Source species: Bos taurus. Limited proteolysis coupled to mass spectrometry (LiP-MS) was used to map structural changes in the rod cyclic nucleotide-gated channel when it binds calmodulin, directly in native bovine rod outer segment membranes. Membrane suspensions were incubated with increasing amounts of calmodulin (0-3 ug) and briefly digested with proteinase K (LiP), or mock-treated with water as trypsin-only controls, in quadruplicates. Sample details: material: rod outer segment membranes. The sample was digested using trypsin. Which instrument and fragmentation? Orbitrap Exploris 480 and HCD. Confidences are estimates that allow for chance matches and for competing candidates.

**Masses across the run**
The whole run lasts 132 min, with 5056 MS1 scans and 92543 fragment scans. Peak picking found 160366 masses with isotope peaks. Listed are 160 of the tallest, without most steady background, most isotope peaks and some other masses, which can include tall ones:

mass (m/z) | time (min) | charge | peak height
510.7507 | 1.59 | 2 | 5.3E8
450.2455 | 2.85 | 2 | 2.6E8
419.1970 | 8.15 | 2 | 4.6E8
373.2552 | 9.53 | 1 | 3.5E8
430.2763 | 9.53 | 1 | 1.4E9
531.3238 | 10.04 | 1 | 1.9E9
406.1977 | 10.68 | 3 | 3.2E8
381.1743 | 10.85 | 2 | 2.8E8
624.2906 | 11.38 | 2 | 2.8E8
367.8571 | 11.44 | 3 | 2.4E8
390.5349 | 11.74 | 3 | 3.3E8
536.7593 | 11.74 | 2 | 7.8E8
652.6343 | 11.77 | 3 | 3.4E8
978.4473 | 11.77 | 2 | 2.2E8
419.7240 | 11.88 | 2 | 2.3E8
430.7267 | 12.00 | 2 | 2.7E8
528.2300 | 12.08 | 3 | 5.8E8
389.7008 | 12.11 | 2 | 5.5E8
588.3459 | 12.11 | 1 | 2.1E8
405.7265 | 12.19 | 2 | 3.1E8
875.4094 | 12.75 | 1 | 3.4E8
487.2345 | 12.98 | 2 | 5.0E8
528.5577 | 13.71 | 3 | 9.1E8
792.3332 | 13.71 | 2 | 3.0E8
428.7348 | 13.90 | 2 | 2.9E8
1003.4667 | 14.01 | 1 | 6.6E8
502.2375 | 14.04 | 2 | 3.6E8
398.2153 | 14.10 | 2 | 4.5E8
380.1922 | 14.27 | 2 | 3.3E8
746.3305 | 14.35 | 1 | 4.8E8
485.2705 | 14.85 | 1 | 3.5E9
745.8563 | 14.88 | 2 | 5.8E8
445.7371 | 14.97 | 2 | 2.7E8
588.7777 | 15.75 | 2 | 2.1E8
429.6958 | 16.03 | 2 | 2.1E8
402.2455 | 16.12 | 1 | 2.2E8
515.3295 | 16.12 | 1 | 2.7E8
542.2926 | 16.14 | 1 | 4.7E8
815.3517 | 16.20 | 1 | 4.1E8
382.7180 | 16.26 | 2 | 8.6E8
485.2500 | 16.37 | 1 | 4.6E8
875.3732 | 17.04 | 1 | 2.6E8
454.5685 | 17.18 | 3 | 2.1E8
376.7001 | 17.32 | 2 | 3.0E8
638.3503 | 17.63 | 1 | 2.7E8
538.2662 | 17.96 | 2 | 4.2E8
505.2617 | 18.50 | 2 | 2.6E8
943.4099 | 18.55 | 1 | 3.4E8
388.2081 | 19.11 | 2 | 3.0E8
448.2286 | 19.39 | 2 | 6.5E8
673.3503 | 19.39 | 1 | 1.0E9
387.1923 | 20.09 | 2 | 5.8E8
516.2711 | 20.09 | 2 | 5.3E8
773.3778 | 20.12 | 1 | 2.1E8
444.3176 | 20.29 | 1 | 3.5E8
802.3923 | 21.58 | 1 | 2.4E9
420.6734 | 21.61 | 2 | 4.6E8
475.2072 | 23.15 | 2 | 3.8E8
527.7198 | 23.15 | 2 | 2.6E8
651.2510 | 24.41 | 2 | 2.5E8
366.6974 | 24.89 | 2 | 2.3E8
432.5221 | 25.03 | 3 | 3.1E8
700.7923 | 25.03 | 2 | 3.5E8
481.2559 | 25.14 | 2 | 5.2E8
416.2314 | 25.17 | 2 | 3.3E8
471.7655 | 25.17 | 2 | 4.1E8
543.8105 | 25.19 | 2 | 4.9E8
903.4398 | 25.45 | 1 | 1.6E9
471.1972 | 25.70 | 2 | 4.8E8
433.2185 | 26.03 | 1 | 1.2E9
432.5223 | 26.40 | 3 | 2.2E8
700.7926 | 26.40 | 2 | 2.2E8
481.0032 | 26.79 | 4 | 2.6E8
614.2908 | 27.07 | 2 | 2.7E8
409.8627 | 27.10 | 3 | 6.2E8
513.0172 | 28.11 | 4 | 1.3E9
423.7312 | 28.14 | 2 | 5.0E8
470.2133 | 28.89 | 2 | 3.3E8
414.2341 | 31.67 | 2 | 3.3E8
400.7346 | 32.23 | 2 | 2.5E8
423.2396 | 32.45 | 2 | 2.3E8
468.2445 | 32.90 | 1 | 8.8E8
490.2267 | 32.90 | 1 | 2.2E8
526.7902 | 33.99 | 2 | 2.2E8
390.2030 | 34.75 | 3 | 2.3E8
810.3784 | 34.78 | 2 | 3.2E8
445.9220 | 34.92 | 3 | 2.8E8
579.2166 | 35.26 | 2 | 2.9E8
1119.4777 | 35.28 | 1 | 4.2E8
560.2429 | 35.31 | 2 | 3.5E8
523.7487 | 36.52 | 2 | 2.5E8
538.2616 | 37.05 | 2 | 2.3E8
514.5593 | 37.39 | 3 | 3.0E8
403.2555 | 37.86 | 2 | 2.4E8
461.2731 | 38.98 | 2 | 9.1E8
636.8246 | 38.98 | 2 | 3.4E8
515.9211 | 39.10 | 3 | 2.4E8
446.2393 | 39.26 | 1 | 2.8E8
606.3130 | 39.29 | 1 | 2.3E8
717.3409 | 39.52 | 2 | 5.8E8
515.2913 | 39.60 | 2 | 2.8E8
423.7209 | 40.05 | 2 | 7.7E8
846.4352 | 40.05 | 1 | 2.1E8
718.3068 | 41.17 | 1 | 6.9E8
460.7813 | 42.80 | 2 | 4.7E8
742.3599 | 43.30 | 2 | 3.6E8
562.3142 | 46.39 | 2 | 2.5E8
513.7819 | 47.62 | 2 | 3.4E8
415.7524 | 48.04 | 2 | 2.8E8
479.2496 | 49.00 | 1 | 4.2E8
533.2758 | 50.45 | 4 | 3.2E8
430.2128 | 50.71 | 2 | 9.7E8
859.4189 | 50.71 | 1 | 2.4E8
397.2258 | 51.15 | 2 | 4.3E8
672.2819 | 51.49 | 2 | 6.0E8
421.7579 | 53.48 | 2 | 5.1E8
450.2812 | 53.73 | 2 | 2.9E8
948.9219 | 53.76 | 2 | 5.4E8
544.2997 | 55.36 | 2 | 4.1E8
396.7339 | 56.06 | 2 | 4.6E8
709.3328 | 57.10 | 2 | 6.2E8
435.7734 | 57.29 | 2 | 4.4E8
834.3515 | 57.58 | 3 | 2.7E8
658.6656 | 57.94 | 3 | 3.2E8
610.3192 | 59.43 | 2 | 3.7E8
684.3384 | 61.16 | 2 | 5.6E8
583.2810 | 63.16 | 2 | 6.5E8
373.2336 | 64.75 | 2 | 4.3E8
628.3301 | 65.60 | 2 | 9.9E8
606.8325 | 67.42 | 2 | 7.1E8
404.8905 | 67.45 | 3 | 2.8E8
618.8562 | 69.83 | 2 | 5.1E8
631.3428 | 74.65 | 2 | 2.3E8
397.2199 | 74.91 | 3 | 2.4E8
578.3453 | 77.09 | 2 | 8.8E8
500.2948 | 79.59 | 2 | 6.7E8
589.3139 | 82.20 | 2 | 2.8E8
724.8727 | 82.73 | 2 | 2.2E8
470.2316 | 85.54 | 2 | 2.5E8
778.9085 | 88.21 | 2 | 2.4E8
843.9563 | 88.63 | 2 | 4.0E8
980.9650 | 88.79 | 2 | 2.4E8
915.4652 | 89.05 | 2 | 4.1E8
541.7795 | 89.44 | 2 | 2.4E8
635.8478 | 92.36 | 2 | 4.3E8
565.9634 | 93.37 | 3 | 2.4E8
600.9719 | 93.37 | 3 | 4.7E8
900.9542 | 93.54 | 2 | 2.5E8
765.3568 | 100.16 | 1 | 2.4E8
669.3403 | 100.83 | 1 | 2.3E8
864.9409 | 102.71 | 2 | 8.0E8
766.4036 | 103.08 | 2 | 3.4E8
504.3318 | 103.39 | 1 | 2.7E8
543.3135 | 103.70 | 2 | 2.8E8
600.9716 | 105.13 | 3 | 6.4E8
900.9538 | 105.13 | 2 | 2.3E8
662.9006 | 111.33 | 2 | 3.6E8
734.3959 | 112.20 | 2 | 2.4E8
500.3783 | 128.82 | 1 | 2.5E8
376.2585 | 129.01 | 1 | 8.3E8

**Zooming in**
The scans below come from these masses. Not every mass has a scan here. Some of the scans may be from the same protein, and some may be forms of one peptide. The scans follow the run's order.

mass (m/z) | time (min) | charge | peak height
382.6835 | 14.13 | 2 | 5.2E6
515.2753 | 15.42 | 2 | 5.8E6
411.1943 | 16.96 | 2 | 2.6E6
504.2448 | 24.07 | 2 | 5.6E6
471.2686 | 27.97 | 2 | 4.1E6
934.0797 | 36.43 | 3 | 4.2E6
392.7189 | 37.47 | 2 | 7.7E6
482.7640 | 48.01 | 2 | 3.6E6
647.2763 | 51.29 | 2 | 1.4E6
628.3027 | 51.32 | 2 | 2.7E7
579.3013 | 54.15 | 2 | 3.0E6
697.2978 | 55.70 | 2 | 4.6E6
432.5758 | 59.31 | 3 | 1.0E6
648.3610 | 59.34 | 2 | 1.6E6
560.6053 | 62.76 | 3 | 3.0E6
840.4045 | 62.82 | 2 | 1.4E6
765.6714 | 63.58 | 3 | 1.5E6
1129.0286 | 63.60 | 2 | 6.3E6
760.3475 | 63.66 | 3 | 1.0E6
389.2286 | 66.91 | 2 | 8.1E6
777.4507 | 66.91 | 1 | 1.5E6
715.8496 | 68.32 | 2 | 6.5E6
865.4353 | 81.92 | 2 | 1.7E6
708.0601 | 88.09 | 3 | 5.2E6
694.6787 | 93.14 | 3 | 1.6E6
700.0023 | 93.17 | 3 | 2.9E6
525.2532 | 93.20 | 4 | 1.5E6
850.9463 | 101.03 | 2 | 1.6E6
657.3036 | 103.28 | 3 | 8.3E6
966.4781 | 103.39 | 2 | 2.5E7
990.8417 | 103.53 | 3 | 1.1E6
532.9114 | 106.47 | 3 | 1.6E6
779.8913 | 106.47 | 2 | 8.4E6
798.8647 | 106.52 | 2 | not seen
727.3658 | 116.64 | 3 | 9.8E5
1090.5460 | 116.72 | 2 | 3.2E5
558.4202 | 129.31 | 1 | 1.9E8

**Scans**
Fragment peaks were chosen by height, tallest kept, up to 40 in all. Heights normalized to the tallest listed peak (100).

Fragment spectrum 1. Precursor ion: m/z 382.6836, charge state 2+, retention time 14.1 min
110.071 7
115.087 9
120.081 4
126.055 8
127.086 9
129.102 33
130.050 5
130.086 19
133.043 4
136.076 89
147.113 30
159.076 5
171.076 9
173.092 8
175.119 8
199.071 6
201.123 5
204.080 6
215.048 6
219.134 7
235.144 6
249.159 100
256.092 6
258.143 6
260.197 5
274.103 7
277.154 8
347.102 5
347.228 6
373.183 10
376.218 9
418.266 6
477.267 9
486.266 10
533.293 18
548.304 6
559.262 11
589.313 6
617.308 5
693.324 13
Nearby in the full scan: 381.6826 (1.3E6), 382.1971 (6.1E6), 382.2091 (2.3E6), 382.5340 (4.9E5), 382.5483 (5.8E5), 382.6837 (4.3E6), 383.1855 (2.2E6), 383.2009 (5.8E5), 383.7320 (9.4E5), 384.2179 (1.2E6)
Peaks accounted for:
y1-H2O+ 129.102
y1-NH3+ 130.086
immonium C(cam) 133.043
y1+ 147.113
y4-NH3++ 201.123
a2+ 204.080
internal DAS-H2O 256.092
y5-H2O++ 258.143
y2+ 260.197
internal DAS 274.103
b3+ 347.102
y3+ 347.228
y4+ 418.266
y5+ 533.293
y6+ 693.324
Possible peptides:
* AC[Carbamidomethyl]DASIK	99%

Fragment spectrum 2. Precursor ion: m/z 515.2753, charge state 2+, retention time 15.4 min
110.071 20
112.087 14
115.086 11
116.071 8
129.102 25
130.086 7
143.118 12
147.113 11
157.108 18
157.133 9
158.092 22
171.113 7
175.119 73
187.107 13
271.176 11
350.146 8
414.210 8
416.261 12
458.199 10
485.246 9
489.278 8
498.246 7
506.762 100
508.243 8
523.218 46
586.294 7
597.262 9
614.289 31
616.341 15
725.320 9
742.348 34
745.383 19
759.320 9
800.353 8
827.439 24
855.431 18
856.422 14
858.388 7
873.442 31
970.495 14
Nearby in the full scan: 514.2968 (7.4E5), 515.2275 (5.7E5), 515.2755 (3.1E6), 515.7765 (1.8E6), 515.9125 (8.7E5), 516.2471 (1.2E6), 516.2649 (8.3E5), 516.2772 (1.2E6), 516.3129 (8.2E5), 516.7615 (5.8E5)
Peaks accounted for:
immonium R-NH3 112.087
y1-H2O+ 157.108
y1-NH3+ 158.092
y1+ 175.119
y2-NH3+ 271.176
b3+ 414.210
y3+ 416.261
b4+ 485.246
precursor-NH3++ 506.762
a5+ 586.294
b5-NH3+ 597.262
b5+ 614.289
y5+ 616.341
b6-NH3+ 725.320
b6+ 742.348
y6+ 745.383
a7+ 827.439
b7+ 855.431
y7-NH3+ 856.422
y7+ 873.442
Possible peptides:
* RQEAEQLR	99%

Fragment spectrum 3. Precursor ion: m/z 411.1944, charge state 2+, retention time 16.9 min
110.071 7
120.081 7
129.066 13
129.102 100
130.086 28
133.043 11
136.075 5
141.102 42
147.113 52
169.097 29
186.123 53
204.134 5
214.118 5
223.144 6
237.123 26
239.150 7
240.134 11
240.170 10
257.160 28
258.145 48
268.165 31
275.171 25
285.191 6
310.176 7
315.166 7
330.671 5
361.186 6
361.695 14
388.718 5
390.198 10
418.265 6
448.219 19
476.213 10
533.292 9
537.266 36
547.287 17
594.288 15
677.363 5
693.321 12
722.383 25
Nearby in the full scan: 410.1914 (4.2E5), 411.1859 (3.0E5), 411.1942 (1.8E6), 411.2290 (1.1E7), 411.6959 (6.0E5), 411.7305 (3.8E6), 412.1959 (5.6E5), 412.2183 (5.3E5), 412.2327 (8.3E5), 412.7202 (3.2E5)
Compared with scan 1, this peptide measures about 57.02 Da heavier. The peaks in common include that scan's y1+, y4+, y5+ and y6+.
Peaks accounted for:
b2+ 129.066
y1-H2O+ 129.102
y1-NH3+ 130.086
immonium C(cam) 133.043
y1+ 147.113
y5-H2O++ 258.145
y4+ 418.265
y5+ 533.292
y6+ 693.321
Possible peptides:
* GAC[Carbamidomethyl]DASIK	99%

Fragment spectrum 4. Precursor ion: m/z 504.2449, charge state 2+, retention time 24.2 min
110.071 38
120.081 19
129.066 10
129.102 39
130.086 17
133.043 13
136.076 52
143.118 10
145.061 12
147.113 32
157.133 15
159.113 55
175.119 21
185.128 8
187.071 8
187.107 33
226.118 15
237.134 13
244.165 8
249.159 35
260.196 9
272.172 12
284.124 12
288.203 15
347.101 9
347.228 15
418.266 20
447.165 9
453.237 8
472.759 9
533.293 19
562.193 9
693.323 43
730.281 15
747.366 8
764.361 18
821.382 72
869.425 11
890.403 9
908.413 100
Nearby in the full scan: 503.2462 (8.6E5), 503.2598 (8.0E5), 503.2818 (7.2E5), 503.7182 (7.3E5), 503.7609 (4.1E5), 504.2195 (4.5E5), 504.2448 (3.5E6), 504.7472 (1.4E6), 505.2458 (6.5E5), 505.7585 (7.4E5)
Against scan 3, the neutral mass is about 186.10 Da heavier. The peaks in common include that scan's y1+, y4+, y5+ and y6+.
Peaks accounted for:
internal GA 129.066
y1-H2O+ 129.102
y1-NH3+ 130.086
immonium C(cam) 133.043
internal SG 145.061
y1+ 147.113
a2+ 159.113
internal DA 187.071
b2+ 187.107
b3-H2O+ 226.118
y2+ 260.196
internal AC[Carbamidomethyl]D 347.101
y3+ 347.228
y4+ 418.266
y5+ 533.293
y6+ 693.323
b8-H2O+ 730.281
y7+ 764.361
y8+ 821.382
y9-H2O+ 890.403
y9+ 908.413
Possible peptides:
* VSGAC[Carbamidomethyl]DASIK	99%

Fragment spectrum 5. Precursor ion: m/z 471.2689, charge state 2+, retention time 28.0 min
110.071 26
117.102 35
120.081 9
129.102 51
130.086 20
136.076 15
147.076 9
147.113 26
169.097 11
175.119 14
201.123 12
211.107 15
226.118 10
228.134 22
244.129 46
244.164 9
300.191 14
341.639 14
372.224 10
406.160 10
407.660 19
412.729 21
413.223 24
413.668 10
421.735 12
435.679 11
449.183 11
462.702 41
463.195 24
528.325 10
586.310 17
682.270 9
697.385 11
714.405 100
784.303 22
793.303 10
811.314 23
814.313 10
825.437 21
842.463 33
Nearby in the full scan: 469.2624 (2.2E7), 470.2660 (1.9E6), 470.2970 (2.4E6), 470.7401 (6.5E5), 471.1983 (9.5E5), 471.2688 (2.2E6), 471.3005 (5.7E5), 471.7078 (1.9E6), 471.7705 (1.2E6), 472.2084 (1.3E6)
Peaks accounted for:
y1-H2O+ 129.102
y1-NH3+ 130.086
y1+ 147.113
b2-NH3+ 211.107
b2+ 228.134
y3+ 372.224
y6-NH3++ 413.223
y6++ 421.735
y4+ 528.325
y5+ 714.405
y6-NH3+ 825.437
y6+ 842.463
Possible peptides:
* VQWRPQK	95%

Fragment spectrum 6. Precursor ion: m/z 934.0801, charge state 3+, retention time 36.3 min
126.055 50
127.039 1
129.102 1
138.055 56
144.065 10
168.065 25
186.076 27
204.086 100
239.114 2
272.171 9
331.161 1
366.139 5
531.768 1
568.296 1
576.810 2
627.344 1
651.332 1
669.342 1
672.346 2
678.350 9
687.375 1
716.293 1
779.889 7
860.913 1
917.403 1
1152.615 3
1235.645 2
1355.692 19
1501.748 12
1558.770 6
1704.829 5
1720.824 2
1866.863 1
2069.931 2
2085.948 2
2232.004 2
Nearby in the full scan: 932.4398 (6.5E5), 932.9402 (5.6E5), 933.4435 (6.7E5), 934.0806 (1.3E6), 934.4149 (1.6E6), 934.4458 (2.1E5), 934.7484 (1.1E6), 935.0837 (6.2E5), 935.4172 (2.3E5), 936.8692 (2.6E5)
Peaks accounted for:
HexNAc fragment oxonium 138.055
HexNAc fragment oxonium 144.065
HexNAc-2H2O oxonium 168.065
HexNAc-H2O oxonium 186.076
HexNAc oxonium 204.086
b2+ 239.114
y2+ 272.171
HexHexNAc oxonium 366.139
Y0++ 576.810
Y1++ 678.350
y6+ 687.375
Y2++ 779.889
Y3++ 860.913
Y0+ 1152.615
Y1+ 1355.692
Y1+Fuc+ 1501.748
Y2+ 1558.770
Y2+Fuc+ 1704.829
Y3+ 1720.824
Possible peptides:
* THNLTNLSPR plus an N-glycan of composition HexNAc5Hex3Fuc1 (+1647.613 Da), site not determined	90%

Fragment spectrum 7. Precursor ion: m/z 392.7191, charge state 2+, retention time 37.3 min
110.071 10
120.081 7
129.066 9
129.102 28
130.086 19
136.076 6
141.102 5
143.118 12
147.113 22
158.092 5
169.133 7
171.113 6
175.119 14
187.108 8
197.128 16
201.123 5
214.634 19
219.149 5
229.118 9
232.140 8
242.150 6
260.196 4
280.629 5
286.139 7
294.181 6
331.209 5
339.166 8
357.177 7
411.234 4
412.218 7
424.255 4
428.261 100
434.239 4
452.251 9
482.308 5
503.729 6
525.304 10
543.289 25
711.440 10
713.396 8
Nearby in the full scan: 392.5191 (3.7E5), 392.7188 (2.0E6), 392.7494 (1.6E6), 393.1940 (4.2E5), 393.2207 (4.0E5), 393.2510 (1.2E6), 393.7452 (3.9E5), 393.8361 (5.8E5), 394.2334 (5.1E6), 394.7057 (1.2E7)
Peaks accounted for:
b2+ 129.066
internal GL-CO 143.118
y1-NH3+ 158.092
internal PV-CO 169.133
internal GL 171.113
y1+ 175.119
internal PV 197.128
internal LD-CO 201.123
y4++ 214.634
internal LD 229.118
y2+ 232.140
b3+ 242.150
internal GLD 286.139
y3+ 331.209
b4-H2O+ 339.166
b4+ 357.177
y4-NH3+ 411.234
y4+ 428.261
y5+ 543.289
y7+ 713.396
Possible peptides:
* AGLDPVGR	99%

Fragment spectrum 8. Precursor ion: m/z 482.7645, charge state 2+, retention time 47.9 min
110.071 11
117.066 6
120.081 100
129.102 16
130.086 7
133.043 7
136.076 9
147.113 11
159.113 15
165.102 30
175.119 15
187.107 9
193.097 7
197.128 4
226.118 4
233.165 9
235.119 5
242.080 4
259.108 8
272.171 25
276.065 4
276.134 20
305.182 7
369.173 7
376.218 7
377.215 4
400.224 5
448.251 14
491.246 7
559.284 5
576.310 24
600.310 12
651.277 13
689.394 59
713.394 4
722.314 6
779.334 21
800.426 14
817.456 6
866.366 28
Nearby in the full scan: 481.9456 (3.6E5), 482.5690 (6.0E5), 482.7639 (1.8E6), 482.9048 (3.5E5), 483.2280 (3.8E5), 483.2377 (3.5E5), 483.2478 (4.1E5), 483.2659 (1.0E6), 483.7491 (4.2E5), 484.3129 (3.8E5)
Peaks accounted for:
immonium F 120.081
y1+ 175.119
b2-NH3+ 259.108
b2+ 276.134
y3+ 377.215
y7-H2O++ 400.224
y4+ 448.251
y5-NH3+ 559.284
y5+ 576.310
y6+ 689.394
y7-NH3+ 800.426
y7+ 817.456
Possible peptides:
* FQLQATTR	99%

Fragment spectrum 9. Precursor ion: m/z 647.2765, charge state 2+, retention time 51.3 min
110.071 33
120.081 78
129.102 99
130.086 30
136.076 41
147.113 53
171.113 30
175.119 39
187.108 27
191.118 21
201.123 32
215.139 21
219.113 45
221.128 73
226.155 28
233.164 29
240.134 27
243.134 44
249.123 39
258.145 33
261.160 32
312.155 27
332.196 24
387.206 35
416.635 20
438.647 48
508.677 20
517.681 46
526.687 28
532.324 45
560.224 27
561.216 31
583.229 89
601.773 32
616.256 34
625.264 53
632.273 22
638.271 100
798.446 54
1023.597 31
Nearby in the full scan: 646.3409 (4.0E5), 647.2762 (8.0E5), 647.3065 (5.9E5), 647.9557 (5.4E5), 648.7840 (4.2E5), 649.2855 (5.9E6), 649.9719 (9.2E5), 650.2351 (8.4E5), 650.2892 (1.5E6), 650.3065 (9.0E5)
Peaks accounted for:
immonium F 120.081
y1-H2O+ 129.102
y1-NH3+ 130.086
y1+ 147.113
a2+ 221.128
b2+ 249.123
precursor-H2O++ 638.271
Possible peptides:
* TFVSGAC[Carbamidomethyl]DASIK and a calcium ion in place of two protons (+37.947 Da), position not fixed by the fragments	40%
* EISDDEAEEEK	10%
* another sequence or form	50%
More than one peptide fits the precursor and some of the fragments.

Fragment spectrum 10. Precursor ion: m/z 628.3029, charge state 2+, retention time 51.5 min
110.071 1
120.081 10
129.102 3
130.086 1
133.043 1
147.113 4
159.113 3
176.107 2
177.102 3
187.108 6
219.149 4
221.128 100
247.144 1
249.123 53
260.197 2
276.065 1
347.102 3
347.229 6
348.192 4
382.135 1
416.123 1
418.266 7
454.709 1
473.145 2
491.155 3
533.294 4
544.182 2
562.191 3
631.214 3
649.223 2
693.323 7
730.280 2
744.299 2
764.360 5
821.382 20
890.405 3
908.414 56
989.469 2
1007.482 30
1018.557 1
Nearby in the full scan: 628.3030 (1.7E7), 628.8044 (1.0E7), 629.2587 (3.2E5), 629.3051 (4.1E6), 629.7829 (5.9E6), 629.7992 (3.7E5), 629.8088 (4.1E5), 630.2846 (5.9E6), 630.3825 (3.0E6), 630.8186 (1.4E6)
Compared with scan 4, the neutral mass is about 248.12 Da heavier. Shared peaks include scan 4's y2+, y3+, y4+, y5+, y6+, y7+, y8+ and y9+.
Peaks accounted for:
immonium F 120.081
y1-H2O+ 129.102
y1-NH3+ 130.086
immonium C(cam) 133.043
y1+ 147.113
internal VS-CO 159.113
internal VS 187.108
internal FV-CO 219.149
a2+ 221.128
internal FV 247.144
b2+ 249.123
y2+ 260.197
internal C[Carbamidomethyl]D 276.065
internal AC[Carbamidomethyl]D 347.102
y3+ 347.229
b3+ 348.192
y4+ 418.266
y9++ 454.709
y5+ 533.294
y6+ 693.323
y7+ 764.360
y8+ 821.382
y9-H2O+ 890.405
y9+ 908.414
y10-H2O+ 989.469
y10+ 1007.482
Possible peptides:
* TFVSGAC[Carbamidomethyl]DASIK	99%

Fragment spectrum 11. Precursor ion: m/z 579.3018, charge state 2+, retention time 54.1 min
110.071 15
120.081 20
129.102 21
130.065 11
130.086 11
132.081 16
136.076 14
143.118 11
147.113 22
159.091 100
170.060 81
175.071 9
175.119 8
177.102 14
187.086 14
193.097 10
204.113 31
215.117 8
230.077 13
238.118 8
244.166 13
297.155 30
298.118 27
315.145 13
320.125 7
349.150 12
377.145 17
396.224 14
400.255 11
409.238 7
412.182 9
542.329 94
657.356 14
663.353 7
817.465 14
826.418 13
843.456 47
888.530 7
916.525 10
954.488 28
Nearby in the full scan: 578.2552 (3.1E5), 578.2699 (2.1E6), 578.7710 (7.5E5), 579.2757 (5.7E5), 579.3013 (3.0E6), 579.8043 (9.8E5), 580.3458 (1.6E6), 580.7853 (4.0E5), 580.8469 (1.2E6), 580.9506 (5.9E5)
Peaks accounted for:
y1-H2O+ 129.102
y1-NH3+ 130.086
y1+ 147.113
immonium W 159.091
internal PAQ 297.155
b2-NH3+ 298.118
b2+ 315.145
internal PAQV 396.224
internal DPAQ 412.182
y5+ 542.329
y6+ 657.356
y8+ 843.456
y9-NH3+ 954.488
Possible peptides:
* WQSVDPAQVK	90%

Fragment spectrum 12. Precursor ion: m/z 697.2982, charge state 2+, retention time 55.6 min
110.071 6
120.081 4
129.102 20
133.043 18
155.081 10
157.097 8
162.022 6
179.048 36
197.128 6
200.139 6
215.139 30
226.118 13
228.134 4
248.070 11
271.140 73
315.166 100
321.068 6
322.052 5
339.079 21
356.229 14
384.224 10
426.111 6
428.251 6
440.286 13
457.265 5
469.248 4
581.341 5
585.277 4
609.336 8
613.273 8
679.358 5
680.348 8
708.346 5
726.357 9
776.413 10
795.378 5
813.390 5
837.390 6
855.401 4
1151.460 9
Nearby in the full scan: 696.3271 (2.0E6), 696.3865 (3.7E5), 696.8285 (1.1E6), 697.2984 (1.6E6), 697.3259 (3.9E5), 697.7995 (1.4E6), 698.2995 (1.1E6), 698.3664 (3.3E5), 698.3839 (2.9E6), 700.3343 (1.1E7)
Peaks accounted for:
immonium H 110.071
immonium C(cam) 133.043
y1+ 179.048
a2+ 215.139
y2-H2O+ 321.068
y2+ 339.079
y3+ 426.111
internal PGHTGY 613.273
b8-H2O+ 837.390
b8+ 855.401
y10+ 1151.460
Possible peptides:
* ELPGHTGYLSC[Carbamidomethyl]C[Carbamidomethyl]	90%

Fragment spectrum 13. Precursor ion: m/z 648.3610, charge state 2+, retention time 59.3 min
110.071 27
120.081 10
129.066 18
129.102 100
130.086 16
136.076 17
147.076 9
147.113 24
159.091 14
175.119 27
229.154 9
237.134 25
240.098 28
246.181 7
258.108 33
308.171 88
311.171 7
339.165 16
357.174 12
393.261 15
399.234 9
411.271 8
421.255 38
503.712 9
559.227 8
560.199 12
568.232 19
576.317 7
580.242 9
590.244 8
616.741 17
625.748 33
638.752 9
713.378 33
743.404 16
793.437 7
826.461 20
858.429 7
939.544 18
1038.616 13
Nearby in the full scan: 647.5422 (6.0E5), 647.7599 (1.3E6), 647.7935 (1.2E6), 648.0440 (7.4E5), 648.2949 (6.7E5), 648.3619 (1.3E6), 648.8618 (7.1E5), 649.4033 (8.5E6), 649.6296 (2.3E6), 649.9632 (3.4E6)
Peaks accounted for:
immonium H 110.071
y1-H2O+ 129.102
y1-NH3+ 130.086
y1+ 147.113
y2-NH3+ 229.154
b2-H2O+ 240.098
y2+ 246.181
b2+ 258.108
b3-H2O+ 339.165
b3+ 357.174
y5+ 576.317
y6+ 713.378
y7+ 826.461
y8+ 939.544
y9+ 1038.616
Possible peptides:
* EQVLLHQMAVK	99%

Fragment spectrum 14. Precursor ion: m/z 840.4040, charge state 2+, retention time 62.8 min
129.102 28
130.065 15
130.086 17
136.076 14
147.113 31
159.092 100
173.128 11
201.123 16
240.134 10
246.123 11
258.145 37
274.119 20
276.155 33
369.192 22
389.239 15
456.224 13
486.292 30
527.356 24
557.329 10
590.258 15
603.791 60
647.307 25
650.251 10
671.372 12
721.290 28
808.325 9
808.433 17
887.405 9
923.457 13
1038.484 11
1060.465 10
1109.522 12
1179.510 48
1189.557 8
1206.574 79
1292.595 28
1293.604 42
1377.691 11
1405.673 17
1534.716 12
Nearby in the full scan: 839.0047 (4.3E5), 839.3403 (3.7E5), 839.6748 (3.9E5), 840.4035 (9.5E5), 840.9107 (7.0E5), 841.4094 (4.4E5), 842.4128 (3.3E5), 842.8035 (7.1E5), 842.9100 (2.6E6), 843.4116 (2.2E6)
Peaks accounted for:
y1-H2O+ 129.102
y1-NH3+ 130.086
y1+ 147.113
immonium W 159.092
a2+ 173.128
b2+ 201.123
internal SW-CO 246.123
y2-H2O+ 258.145
internal SW 274.119
y2+ 276.155
b3-H2O+ 369.192
y3+ 389.239
b4-H2O+ 456.224
y4+ 486.292
y5+ 557.329
y11++ 603.791
y12++ 647.307
internal PADDHN 650.251
y6+ 671.372
y7+ 808.433
y8+ 923.457
y9+ 1038.484
y10+ 1109.522
y11-NH3+ 1189.557
y11+ 1206.574
y12+ 1293.604
Possible peptides:
* LSWSPADDHNAPIEK	99%

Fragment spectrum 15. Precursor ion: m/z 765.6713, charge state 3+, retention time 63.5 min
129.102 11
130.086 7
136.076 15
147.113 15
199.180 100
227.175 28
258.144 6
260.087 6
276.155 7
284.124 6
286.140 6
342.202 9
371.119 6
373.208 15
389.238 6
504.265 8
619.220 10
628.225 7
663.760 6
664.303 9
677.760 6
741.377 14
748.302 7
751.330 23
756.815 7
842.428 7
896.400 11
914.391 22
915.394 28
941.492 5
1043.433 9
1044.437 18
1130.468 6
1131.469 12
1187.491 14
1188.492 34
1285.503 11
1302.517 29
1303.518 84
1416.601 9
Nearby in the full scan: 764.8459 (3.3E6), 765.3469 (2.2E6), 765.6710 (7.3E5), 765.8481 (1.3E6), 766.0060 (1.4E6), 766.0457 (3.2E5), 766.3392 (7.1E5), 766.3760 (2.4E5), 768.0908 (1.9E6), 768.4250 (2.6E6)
Peaks accounted for:
y1-H2O+ 129.102
y1-NH3+ 130.086
immonium Y 136.076
y1+ 147.113
y5++ 258.144
y2+ 276.155
y3+ 373.208
y7+ 741.377
y8+ 842.428
y17++ 896.400
y9+ 941.492
Possible peptides:
* YGPGEPSPDSETVVTPEAAPEK with a calcium ion in place of two protons (+37.947 Da) (unlocalised)	40%
* another sequence or form	60%

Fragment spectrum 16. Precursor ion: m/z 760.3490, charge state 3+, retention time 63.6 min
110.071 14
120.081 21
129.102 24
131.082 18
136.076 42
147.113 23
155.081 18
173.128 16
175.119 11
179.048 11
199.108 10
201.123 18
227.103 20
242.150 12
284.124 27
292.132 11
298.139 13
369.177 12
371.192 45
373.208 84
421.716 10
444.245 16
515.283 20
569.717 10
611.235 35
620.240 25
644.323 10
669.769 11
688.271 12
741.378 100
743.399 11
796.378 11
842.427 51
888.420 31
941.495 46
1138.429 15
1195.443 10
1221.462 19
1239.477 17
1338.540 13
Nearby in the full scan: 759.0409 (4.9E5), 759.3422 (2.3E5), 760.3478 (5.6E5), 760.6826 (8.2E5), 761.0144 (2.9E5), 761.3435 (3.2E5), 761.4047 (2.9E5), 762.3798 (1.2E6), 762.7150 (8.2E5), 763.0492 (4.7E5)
Peaks accounted for:
y1-H2O+ 129.102
immonium Y 136.076
y1+ 147.113
internal GP 155.081
internal TV-CO 173.128
internal TP 199.108
internal TV 201.123
internal EP 227.103
internal PGE 284.124
internal PEA 298.139
internal PEAA 369.177
y7++ 371.192
y3+ 373.208
y8++ 421.716
y4+ 444.245
y5+ 515.283
y6+ 644.323
y7+ 741.378
y15++ 796.378
y8+ 842.427
y17++ 888.420
y9+ 941.495
b11+ 1138.429
b12-H2O+ 1221.462
b12+ 1239.477
b13+ 1338.540
Possible peptides:
* YGPGEPSPDSETVVTPEAAPEK with a sodium ion in place of a proton (+21.982 Da) (unlocalised)	90%

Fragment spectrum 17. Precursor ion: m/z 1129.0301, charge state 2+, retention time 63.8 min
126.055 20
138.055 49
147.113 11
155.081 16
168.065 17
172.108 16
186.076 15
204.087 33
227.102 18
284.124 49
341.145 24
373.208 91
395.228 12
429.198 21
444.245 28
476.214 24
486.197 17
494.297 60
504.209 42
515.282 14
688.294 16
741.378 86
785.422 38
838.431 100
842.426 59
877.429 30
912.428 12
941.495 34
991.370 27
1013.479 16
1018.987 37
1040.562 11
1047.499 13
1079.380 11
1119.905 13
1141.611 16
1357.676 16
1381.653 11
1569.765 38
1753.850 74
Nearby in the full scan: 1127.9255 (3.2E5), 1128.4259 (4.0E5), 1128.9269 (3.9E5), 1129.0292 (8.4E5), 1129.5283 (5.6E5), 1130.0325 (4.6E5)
Against scan 16, this peptide measures about 21.98 Da lighter. The peaks in common include scan 16's y1+, y3+, y4+, y5+, y7+, y8+ and y9+. Moved by the same mass, divided by the ion's charge: scan 16's y17++ to 877.429.
Peaks accounted for:
y1+ 147.113
internal GP 155.081
internal EP 227.102
internal PGE 284.124
internal GPGE 341.145
y3+ 373.208
y4+ 444.245
a5+ 476.214
b5-H2O+ 486.197
b5+ 504.209
y5+ 515.282
b7+ 688.294
y7+ 741.378
y8+ 842.426
y17++ 877.429
y9+ 941.495
y20++ 1018.987
y10+ 1040.562
y21++ 1047.499
y11+ 1141.611
y13+ 1357.676
y15+ 1569.765
y17+ 1753.850
Possible peptides:
* YGPGEPSPDSETVVTPEAAPEK	99%

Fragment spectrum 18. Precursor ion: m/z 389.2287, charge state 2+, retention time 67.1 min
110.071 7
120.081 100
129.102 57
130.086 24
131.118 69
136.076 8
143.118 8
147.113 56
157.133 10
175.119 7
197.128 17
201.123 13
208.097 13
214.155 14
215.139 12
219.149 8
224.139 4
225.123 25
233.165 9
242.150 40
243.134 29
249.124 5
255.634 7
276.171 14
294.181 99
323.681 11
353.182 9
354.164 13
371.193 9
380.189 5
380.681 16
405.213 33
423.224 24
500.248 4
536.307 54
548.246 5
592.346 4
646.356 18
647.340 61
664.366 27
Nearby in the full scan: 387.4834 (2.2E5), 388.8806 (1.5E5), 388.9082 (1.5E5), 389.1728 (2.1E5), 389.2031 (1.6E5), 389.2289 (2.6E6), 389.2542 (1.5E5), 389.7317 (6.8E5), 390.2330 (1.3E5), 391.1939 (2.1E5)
Peaks accounted for:
immonium F 120.081
y1-H2O+ 129.102
y1-NH3+ 130.086
y1+ 147.113
a2+ 157.133
a3+ 214.155
b3-H2O+ 224.139
b3+ 242.150
y6-H2O++ 323.681
b4-H2O+ 353.182
b4+ 371.193
b5-H2O+ 500.248
y4+ 536.307
y6-H2O+ 646.356
y6-NH3+ 647.340
y6+ 664.366
Possible peptides:
* LAGEFLK	85%
* another sequence or form	15%

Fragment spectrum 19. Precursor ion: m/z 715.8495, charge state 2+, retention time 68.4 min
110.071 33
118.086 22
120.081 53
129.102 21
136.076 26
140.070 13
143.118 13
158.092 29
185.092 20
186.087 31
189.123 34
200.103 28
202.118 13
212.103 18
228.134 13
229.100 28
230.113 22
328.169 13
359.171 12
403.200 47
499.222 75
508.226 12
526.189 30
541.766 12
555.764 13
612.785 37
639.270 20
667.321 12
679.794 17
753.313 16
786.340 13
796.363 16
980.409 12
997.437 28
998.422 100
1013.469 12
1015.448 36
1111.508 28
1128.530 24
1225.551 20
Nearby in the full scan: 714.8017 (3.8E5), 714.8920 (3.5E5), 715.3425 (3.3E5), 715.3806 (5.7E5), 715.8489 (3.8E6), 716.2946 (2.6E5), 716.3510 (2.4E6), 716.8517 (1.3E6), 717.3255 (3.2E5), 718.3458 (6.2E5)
Peaks accounted for:
immonium H 110.071
y1+ 118.086
immonium F 120.081
internal NA-CO 158.092
internal NA 186.087
y2+ 189.123
a2+ 202.118
b2-H2O+ 212.103
internal IN 228.134
b2+ 230.113
b3-H2O+ 359.171
b9-H2O++ 499.222
b9++ 508.226
b10-H2O++ 555.764
b11-H2O++ 612.785
b6-NH3+ 667.321
b7-NH3+ 796.363
b9-H2O+ 997.437
b9-NH3+ 998.422
b9+ 1015.448
b10-NH3+ 1111.508
b10+ 1128.530
b11-NH3+ 1225.551
Possible peptides:
* QTFIGHESDINAV	90%

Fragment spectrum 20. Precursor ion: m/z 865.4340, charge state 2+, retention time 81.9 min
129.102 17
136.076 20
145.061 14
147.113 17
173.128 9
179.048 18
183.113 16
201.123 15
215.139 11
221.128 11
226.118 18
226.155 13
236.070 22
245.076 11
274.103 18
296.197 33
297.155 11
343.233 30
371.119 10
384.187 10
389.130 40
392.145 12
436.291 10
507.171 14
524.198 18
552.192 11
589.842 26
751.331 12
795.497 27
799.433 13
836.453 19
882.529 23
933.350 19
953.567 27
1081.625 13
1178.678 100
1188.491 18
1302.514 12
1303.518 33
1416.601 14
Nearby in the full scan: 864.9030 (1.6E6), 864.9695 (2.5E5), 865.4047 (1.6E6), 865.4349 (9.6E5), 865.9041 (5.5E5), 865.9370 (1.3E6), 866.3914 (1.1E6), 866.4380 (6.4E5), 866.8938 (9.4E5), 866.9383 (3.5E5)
Peaks accounted for:
y1-H2O+ 129.102
immonium Y 136.076
b2+ 145.061
y1+ 147.113
internal PQ 226.118
internal ED 245.076
b3+ 274.103
internal PQA 297.155
y3+ 343.233
b4-H2O+ 371.119
internal PQAS 384.187
b4+ 389.130
a5+ 524.198
b5+ 552.192
y11++ 589.842
y7+ 795.497
y8+ 882.529
y9+ 953.567
y10+ 1081.625
y11+ 1178.678
Possible peptides:
* SGEDYPQASPLLEPVK	99%

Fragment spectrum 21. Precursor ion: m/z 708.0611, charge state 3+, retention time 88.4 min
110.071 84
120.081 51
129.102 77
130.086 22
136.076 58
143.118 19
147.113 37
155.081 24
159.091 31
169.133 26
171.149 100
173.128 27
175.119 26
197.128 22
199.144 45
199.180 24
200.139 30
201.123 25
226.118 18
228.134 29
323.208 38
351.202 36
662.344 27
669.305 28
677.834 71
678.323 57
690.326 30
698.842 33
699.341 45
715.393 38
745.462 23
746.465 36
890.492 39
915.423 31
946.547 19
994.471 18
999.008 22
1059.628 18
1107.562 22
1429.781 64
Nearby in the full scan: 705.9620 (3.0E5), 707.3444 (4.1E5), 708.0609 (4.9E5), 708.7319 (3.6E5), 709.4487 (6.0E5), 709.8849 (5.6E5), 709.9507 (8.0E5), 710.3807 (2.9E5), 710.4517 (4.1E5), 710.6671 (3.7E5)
Peaks accounted for:
immonium H 110.071
y1-H2O+ 129.102
y1-NH3+ 130.086
y1+ 147.113
a2+ 171.149
b2+ 199.144
internal PGPV 351.202
y12++ 715.393
y16++ 890.492
y12+ 1429.781
Possible peptides:
* VVGSPGPVPQLELSDHHLLK	60%
* another sequence or form	40%

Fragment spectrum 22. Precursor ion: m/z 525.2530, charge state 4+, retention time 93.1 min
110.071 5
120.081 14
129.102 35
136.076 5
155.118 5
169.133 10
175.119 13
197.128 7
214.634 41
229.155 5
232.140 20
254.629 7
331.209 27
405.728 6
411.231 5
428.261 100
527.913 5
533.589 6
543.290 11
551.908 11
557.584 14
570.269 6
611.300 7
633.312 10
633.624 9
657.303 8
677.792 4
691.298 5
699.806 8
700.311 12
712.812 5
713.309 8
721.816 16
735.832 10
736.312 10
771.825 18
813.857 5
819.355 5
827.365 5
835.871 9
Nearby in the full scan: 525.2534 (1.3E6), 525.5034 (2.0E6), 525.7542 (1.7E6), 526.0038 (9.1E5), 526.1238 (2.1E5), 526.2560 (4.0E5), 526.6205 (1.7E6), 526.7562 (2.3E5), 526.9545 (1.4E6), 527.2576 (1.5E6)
Peaks accounted for:
internal PV-CO 169.133
y1+ 175.119
internal PV 197.128
y4++ 214.634
y2+ 232.140
y3+ 331.209
y4-NH3+ 411.231
y4+ 428.261
y5+ 543.290
b14-H2O++ 712.812
b14-NH3++ 713.309
b14++ 721.816
b16-NH3++ 827.365
b16++ 835.871
Possible peptides:
* KAC[Carbamidomethyl]GDSTLTQITAGLDPVGR with a calcium ion in place of two protons (+37.947 Da); the site is not settled	40%
* another sequence or form	60%

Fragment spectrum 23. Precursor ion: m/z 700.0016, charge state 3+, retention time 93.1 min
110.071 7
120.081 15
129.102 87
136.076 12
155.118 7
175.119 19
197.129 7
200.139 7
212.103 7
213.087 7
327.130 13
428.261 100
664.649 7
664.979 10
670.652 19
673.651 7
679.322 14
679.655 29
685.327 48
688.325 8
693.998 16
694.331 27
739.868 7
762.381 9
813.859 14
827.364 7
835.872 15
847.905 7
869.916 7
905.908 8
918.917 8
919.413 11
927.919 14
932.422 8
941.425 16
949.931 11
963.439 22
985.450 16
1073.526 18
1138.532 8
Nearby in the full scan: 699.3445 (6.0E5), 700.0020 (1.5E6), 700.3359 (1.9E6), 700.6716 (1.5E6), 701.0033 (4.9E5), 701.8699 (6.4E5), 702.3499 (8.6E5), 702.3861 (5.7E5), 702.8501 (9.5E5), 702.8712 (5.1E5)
Peaks accounted for:
y1+ 175.119
b2+ 200.139
y4+ 428.261
precursor-H2O+++ 693.998
precursor-H2O+++ M+1 694.331
b16-NH3++ 827.364
b16++ 835.872
y17++ 869.916
y18-NH3++ 941.425
y18++ 949.931
y19++ 985.450
Possible peptides:
* KAC[Carbamidomethyl]GDSTLTQITAGLDPVGR + a calcium ion in place of two protons (+37.947 Da) (site open)	40%
* another sequence or form	60%

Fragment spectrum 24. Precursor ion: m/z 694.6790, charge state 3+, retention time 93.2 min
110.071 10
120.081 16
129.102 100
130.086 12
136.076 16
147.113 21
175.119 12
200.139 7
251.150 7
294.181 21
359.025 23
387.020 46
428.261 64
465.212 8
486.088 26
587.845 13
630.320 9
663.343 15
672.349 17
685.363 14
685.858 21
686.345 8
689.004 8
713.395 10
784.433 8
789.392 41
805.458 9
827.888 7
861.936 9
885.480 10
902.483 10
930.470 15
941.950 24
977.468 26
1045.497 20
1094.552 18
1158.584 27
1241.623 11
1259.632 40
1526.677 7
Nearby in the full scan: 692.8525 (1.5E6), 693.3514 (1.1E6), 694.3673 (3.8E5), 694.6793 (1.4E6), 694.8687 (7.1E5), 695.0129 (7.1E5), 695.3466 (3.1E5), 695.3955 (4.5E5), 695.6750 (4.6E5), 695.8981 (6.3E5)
Peaks accounted for:
y1+ 175.119
b2+ 200.139
y4+ 428.261
precursor-NH3+++ 689.004
y7+ 713.395
y8+ 784.433
b16++ 827.888
y17++ 861.936
y9+ 885.480
y18++ 941.950
y19++ 977.468
Possible peptides:
* KAC[Carbamidomethyl]GDSTLTQITAGLDPVGR plus a sodium ion in place of a proton (+21.982 Da), site not determined	40%
* another sequence or form	60%

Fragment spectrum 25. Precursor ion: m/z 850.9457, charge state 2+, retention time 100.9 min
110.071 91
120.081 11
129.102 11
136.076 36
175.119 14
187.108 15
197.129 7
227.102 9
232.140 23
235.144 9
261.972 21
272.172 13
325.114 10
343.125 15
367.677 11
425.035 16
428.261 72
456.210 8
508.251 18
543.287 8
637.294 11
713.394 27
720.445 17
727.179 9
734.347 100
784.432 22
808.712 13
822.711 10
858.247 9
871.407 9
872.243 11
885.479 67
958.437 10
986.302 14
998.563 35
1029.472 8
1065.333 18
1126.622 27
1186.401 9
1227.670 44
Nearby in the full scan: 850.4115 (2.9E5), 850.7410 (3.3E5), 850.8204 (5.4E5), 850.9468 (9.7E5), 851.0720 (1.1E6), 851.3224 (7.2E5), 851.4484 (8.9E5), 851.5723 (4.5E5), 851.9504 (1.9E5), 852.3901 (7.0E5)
Compared with scan 7, this peptide measures about 916.45 Da heavier. Shared peaks include that scan's y1+, y2+, y4+, y5+ and y7+.
Peaks accounted for:
y1+ 175.119
internal PV 197.129
y2+ 232.140
b4-H2O+ 343.125
y4+ 428.261
b5-H2O+ 456.210
y5+ 543.287
y7+ 713.394
y8+ 784.432
y9+ 885.479
y10+ 998.563
y11+ 1126.622
y12+ 1227.670
Possible peptides:
* GDSTLTQITAGLDPVGR	99%

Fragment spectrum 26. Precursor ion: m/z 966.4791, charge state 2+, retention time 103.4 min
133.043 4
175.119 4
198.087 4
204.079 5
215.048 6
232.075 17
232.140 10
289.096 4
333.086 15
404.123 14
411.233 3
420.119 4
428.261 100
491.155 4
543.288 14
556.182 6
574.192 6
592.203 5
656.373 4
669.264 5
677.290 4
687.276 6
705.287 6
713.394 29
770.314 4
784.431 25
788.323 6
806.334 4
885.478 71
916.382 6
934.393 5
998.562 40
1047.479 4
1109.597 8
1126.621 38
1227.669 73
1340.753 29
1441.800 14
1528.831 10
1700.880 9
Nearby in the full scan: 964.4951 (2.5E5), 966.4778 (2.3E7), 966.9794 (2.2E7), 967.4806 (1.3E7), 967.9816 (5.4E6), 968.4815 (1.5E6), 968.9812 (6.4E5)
Compared with scan 25, the neutral mass is about 231.07 Da heavier. Shared peaks include scan 25's y4+, y5+, y7+, y8+, y9+, y10+, y11+ and y12+.
Peaks accounted for:
immonium C(cam) 133.043
y1+ 175.119
a2+ 204.079
b2+ 232.075
y2+ 232.140
b3+ 289.096
internal C[Carbamidomethyl]GD 333.086
b4+ 404.123
y4-NH3+ 411.233
internal C[Carbamidomethyl]GDS 420.119
y4+ 428.261
b5+ 491.155
y5+ 543.288
b6-H2O+ 574.192
b6+ 592.203
y6+ 656.373
a7+ 677.290
b7-H2O+ 687.276
b7+ 705.287
y7+ 713.394
y8+ 784.431
b8-H2O+ 788.323
b8+ 806.334
y9+ 885.478
b9-H2O+ 916.382
b9+ 934.393
y10+ 998.562
b10+ 1047.479
y11-NH3+ 1109.597
y11+ 1126.621
y12+ 1227.669
y13+ 1340.753
y14+ 1441.800
y15+ 1528.831
y17+ 1700.880
Possible peptides:
* AC[Carbamidomethyl]GDSTLTQITAGLDPVGR	99%

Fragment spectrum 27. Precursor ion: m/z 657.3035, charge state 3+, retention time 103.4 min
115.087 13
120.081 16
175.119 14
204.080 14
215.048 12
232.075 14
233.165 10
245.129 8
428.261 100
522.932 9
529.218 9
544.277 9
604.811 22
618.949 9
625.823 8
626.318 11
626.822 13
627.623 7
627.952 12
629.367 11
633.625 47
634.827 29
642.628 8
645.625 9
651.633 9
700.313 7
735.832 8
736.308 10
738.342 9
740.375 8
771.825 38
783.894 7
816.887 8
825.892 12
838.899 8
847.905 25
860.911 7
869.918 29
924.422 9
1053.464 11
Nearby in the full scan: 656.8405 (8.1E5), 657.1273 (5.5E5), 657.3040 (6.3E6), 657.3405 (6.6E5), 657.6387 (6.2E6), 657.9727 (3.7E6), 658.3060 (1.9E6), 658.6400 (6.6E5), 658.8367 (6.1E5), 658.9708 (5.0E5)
Peaks accounted for: none made
Possible peptides: unidentified

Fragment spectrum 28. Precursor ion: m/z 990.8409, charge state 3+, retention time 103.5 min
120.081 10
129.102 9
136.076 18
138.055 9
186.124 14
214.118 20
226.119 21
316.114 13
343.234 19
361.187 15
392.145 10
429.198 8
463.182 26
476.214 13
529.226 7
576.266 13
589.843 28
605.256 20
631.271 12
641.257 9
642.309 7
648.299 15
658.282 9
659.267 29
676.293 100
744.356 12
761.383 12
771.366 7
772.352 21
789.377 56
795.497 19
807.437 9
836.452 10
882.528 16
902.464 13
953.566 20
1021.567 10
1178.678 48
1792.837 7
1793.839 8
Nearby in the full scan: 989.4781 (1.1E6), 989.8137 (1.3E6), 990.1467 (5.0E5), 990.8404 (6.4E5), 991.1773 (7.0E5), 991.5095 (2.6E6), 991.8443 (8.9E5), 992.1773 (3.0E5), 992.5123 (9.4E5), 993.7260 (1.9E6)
Against scan 20, this peptide measures about 1240.65 Da heavier. Shared peaks include scan 20's y3+, y7+, y8+, y9+, y11+ and y11++. Moved by the same mass: that scan's b5+ to 1792.837 (b17+ here).
Peaks accounted for:
y1-H2O+ 129.102
immonium Y 136.076
b2+ 186.124
b3-NH3+ 226.119
y3+ 343.234
y11++ 589.843
y7+ 795.497
b8+ 807.437
y8+ 882.528
y9+ 953.566
b10+ 1021.567
y11+ 1178.678
b17+ 1792.837
b17+ M+1 1793.839
Possible peptides:
* GKGPEPQITIGYSGEDYPQASPLLEPVK	90%

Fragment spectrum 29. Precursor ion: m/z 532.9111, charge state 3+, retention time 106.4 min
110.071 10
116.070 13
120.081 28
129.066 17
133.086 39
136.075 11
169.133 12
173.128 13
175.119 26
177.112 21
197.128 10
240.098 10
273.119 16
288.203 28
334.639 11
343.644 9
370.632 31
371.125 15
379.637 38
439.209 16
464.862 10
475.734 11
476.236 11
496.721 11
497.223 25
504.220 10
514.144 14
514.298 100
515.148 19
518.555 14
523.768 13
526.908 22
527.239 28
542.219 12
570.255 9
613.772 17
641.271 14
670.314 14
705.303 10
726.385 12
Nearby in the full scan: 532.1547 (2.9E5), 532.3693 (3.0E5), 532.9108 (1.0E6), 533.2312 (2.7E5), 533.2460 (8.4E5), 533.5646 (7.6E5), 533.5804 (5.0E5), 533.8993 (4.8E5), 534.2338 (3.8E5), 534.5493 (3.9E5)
Peaks accounted for:
immonium F 120.081
y1+ 175.119
b2-H2O+ 240.098
y2+ 288.203
y8++ 496.721
y4+ 514.298
precursor-H2O+++ 526.908
precursor-NH3+++ 527.239
y9++ 570.255
y10++ 613.772
y11++ 670.314
y6+ 726.385
Possible peptides:
* EQLSFDLPDPELR, carrying a calcium ion in place of two protons (+37.947 Da) at an undetermined site	90%

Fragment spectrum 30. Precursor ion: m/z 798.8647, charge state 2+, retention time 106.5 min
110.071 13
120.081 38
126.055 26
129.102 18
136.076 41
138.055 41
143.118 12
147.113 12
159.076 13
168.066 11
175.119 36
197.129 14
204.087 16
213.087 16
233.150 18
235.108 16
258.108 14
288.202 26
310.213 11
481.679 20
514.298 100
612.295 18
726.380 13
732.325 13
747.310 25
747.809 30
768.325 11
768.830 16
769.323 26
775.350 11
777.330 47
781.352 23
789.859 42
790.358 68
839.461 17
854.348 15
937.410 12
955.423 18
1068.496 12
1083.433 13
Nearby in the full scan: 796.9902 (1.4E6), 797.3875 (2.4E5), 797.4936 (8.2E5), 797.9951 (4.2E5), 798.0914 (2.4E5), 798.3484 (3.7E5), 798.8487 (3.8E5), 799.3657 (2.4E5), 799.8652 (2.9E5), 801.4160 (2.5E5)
The same neutral mass as scan 29, at another charge and at about the same time. Recurring here: scan 29's y1+, y2+, y4+ and y6+.
Peaks accounted for:
immonium F 120.081
y1+ 175.119
internal PD 213.087
internal SF 235.108
b2+ 258.108
y2+ 288.202
y4+ 514.298
y5-NH3+ 612.295
y6+ 726.380
precursor-H2O++ 789.859
precursor-NH3++ 790.358
y7+ 839.461
b9+ 1083.433
Possible peptides:
* EQLSFDLPDPELR with a calcium ion in place of two protons (+37.947 Da) (unlocalised)	90%

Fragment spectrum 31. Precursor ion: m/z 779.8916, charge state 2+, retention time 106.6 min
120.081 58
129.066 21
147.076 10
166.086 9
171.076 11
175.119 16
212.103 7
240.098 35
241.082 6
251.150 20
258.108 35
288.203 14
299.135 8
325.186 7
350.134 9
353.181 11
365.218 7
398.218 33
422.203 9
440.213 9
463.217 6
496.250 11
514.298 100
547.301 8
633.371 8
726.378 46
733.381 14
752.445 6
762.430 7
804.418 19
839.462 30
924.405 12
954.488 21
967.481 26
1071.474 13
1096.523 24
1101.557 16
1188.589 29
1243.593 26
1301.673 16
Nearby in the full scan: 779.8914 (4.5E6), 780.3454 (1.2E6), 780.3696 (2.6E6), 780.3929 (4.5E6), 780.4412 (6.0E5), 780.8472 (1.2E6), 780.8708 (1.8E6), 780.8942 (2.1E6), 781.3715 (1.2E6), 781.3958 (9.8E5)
Relative to scan 29, the neutral mass is about 37.94 Da lighter. Recurring here: scan 29's y1+, y2+, y4+ and y6+.
Peaks accounted for:
immonium F 120.081
y1+ 175.119
b2-H2O+ 240.098
b2-NH3+ 241.082
b2+ 258.108
y2+ 288.203
internal SFD 350.134
b3-H2O+ 353.181
b4-H2O+ 440.213
internal LSFD 463.217
y4+ 514.298
y6+ 726.378
y7+ 839.462
y8+ 954.488
y9+ 1101.557
y10+ 1188.589
y11+ 1301.673
Possible peptides:
* EQLSFDLPDPELR	99%
Likely co-fragmented peptide: STQFEYAWC[Carbamidomethyl]LVR (2+, m/z 780.37): y4+ 547.301, y5+ 733.381, y6+ 804.418, y7+ 967.481, y8+ 1096.523, y9+ 1243.593

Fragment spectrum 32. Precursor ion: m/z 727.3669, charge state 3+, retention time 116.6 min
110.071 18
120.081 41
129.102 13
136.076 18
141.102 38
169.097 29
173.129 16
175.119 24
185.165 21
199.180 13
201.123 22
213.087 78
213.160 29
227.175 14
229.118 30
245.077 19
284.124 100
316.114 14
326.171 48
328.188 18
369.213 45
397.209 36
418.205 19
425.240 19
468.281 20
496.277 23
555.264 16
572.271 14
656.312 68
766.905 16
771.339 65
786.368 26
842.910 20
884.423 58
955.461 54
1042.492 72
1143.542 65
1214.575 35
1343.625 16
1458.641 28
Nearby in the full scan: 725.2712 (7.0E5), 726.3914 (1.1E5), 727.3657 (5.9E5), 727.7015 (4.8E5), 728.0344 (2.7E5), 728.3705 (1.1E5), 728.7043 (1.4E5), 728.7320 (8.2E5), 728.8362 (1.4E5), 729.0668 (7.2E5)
Peaks accounted for:
immonium H 110.071
a2+ 141.102
b2+ 169.097
y1+ 175.119
internal IV-CO 185.165
internal LL-CO 199.180
internal DI-CO 201.123
internal PD 213.087
internal IV 213.160
internal LL 227.175
internal DI 229.118
internal DE 245.077
b3+ 284.124
internal DEA 316.114
internal PDI 326.171
internal DIV 328.188
a4+ 369.213
b4+ 397.209
y3+ 418.205
internal PDIV 425.240
a5+ 468.281
b5+ 496.277
y4+ 555.264
y10++ 572.271
y5+ 656.312
y6+ 771.339
y14++ 786.368
y15++ 842.910
y7+ 884.423
y8+ 955.461
y9+ 1042.492
y10+ 1143.542
y11+ 1214.575
y12+ 1343.625
y13+ 1458.641
Possible peptides:
* APDIVLLDEATSALDTHNER	99%

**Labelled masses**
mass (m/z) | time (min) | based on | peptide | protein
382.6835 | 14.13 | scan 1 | AC[Carbamidomethyl]DASIK | GNB2
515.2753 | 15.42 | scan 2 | RQEAEQLR | GNB2
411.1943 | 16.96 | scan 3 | GAC[Carbamidomethyl]DASIK | GNB2
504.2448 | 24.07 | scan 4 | VSGAC[Carbamidomethyl]DASIK | GNB2
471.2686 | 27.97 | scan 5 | VQWRPQK | L1CAM
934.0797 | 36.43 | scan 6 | THNLTNLSPR and an N-glycan of composition HexNAc5Hex3Fuc1 (+1647.613 Da), position not fixed by the fragments | L1CAM
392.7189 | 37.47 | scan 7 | AGLDPVGR | GNB2
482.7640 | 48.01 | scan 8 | FQLQATTR | L1CAM
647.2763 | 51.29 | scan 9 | TFVSGAC[Carbamidomethyl]DASIK with a calcium ion in place of two protons (+37.947 Da) (unlocalised) (only a guess) | GNB2, if the peptide is right
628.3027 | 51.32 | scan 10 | TFVSGAC[Carbamidomethyl]DASIK | GNB2
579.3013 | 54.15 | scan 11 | WQSVDPAQVK | L1CAM
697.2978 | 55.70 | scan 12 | ELPGHTGYLSC[Carbamidomethyl]C[Carbamidomethyl] | GNB2
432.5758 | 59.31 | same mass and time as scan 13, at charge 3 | EQVLLHQMAVK | L1CAM
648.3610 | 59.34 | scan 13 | EQVLLHQMAVK | L1CAM
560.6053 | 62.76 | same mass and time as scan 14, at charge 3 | LSWSPADDHNAPIEK | L1CAM
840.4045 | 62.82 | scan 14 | LSWSPADDHNAPIEK | L1CAM
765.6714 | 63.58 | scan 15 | YGPGEPSPDSETVVTPEAAPEK plus a calcium ion in place of two protons (+37.947 Da), site not determined (only a guess) | L1CAM, if the peptide is right
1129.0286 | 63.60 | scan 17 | YGPGEPSPDSETVVTPEAAPEK | L1CAM
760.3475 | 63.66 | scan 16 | YGPGEPSPDSETVVTPEAAPEK with a sodium ion in place of a proton (+21.982 Da) (unlocalised) | L1CAM
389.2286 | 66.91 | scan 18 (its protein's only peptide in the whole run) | LAGEFLK | DDX4 (rests on one peptide)
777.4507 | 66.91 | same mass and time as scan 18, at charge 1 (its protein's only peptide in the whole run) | LAGEFLK | DDX4 (rests on one peptide)
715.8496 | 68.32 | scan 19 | QTFIGHESDINAV | GNB2
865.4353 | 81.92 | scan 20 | SGEDYPQASPLLEPVK | L1CAM
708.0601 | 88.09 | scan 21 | VVGSPGPVPQLELSDHHLLK (uncertain) | L1CAM, if the peptide is right
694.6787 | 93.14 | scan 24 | KAC[Carbamidomethyl]GDSTLTQITAGLDPVGR with a sodium ion in place of a proton (+21.982 Da) (unlocalised) (only a guess) | GNB2, if the peptide is right
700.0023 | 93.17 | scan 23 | KAC[Carbamidomethyl]GDSTLTQITAGLDPVGR and a calcium ion in place of two protons (+37.947 Da), position not fixed by the fragments (only a guess) | GNB2, if the peptide is right
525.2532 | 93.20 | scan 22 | KAC[Carbamidomethyl]GDSTLTQITAGLDPVGR with a calcium ion in place of two protons (+37.947 Da); the site is not settled (only a guess) | GNB2, if the peptide is right
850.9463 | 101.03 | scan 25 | GDSTLTQITAGLDPVGR | GNB2
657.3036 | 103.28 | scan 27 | unlabelled | -
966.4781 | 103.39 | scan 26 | AC[Carbamidomethyl]GDSTLTQITAGLDPVGR | GNB2
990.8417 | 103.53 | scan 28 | GKGPEPQITIGYSGEDYPQASPLLEPVK | L1CAM
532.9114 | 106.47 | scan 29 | EQLSFDLPDPELR with a calcium ion in place of two protons (+37.947 Da) (unlocalised) | L1CAM
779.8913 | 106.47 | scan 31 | EQLSFDLPDPELR | L1CAM
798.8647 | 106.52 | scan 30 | EQLSFDLPDPELR with a calcium ion in place of two protons (+37.947 Da) (unlocalised) | L1CAM
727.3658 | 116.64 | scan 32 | APDIVLLDEATSALDTHNER | ABCB6
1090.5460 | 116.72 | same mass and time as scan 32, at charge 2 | APDIVLLDEATSALDTHNER | ABCB6
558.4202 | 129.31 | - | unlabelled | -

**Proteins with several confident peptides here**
- Scans 1, 2, 3, 4, 7, 10, 12, 19, 25 and 26: 10 peptides of Guanine nucleotide-binding protein G(I)/G(S)/G(T) subunit beta-2 (GNB2, P11017). These scans cover residues 8-15, 24-42, 138-149, 198-209 and 220-232 of its 340 residues. Scans 9, 22, 23 and 24 may belong here too.
- Scans 5, 6, 8, 11, 13, 14, 16, 17, 20, 28, 29, 30 and 31: 10 peptides of Neural cell adhesion molecule L1 (L1CAM, A0A3Q1MLS9). These scans cover residues 771-785, 833-854, 890-896, 933-960, 971-980, 1102-1124, 1129-1136 and 1231-1241 of its 1391 residues. Scans 15 and 21 may belong here too.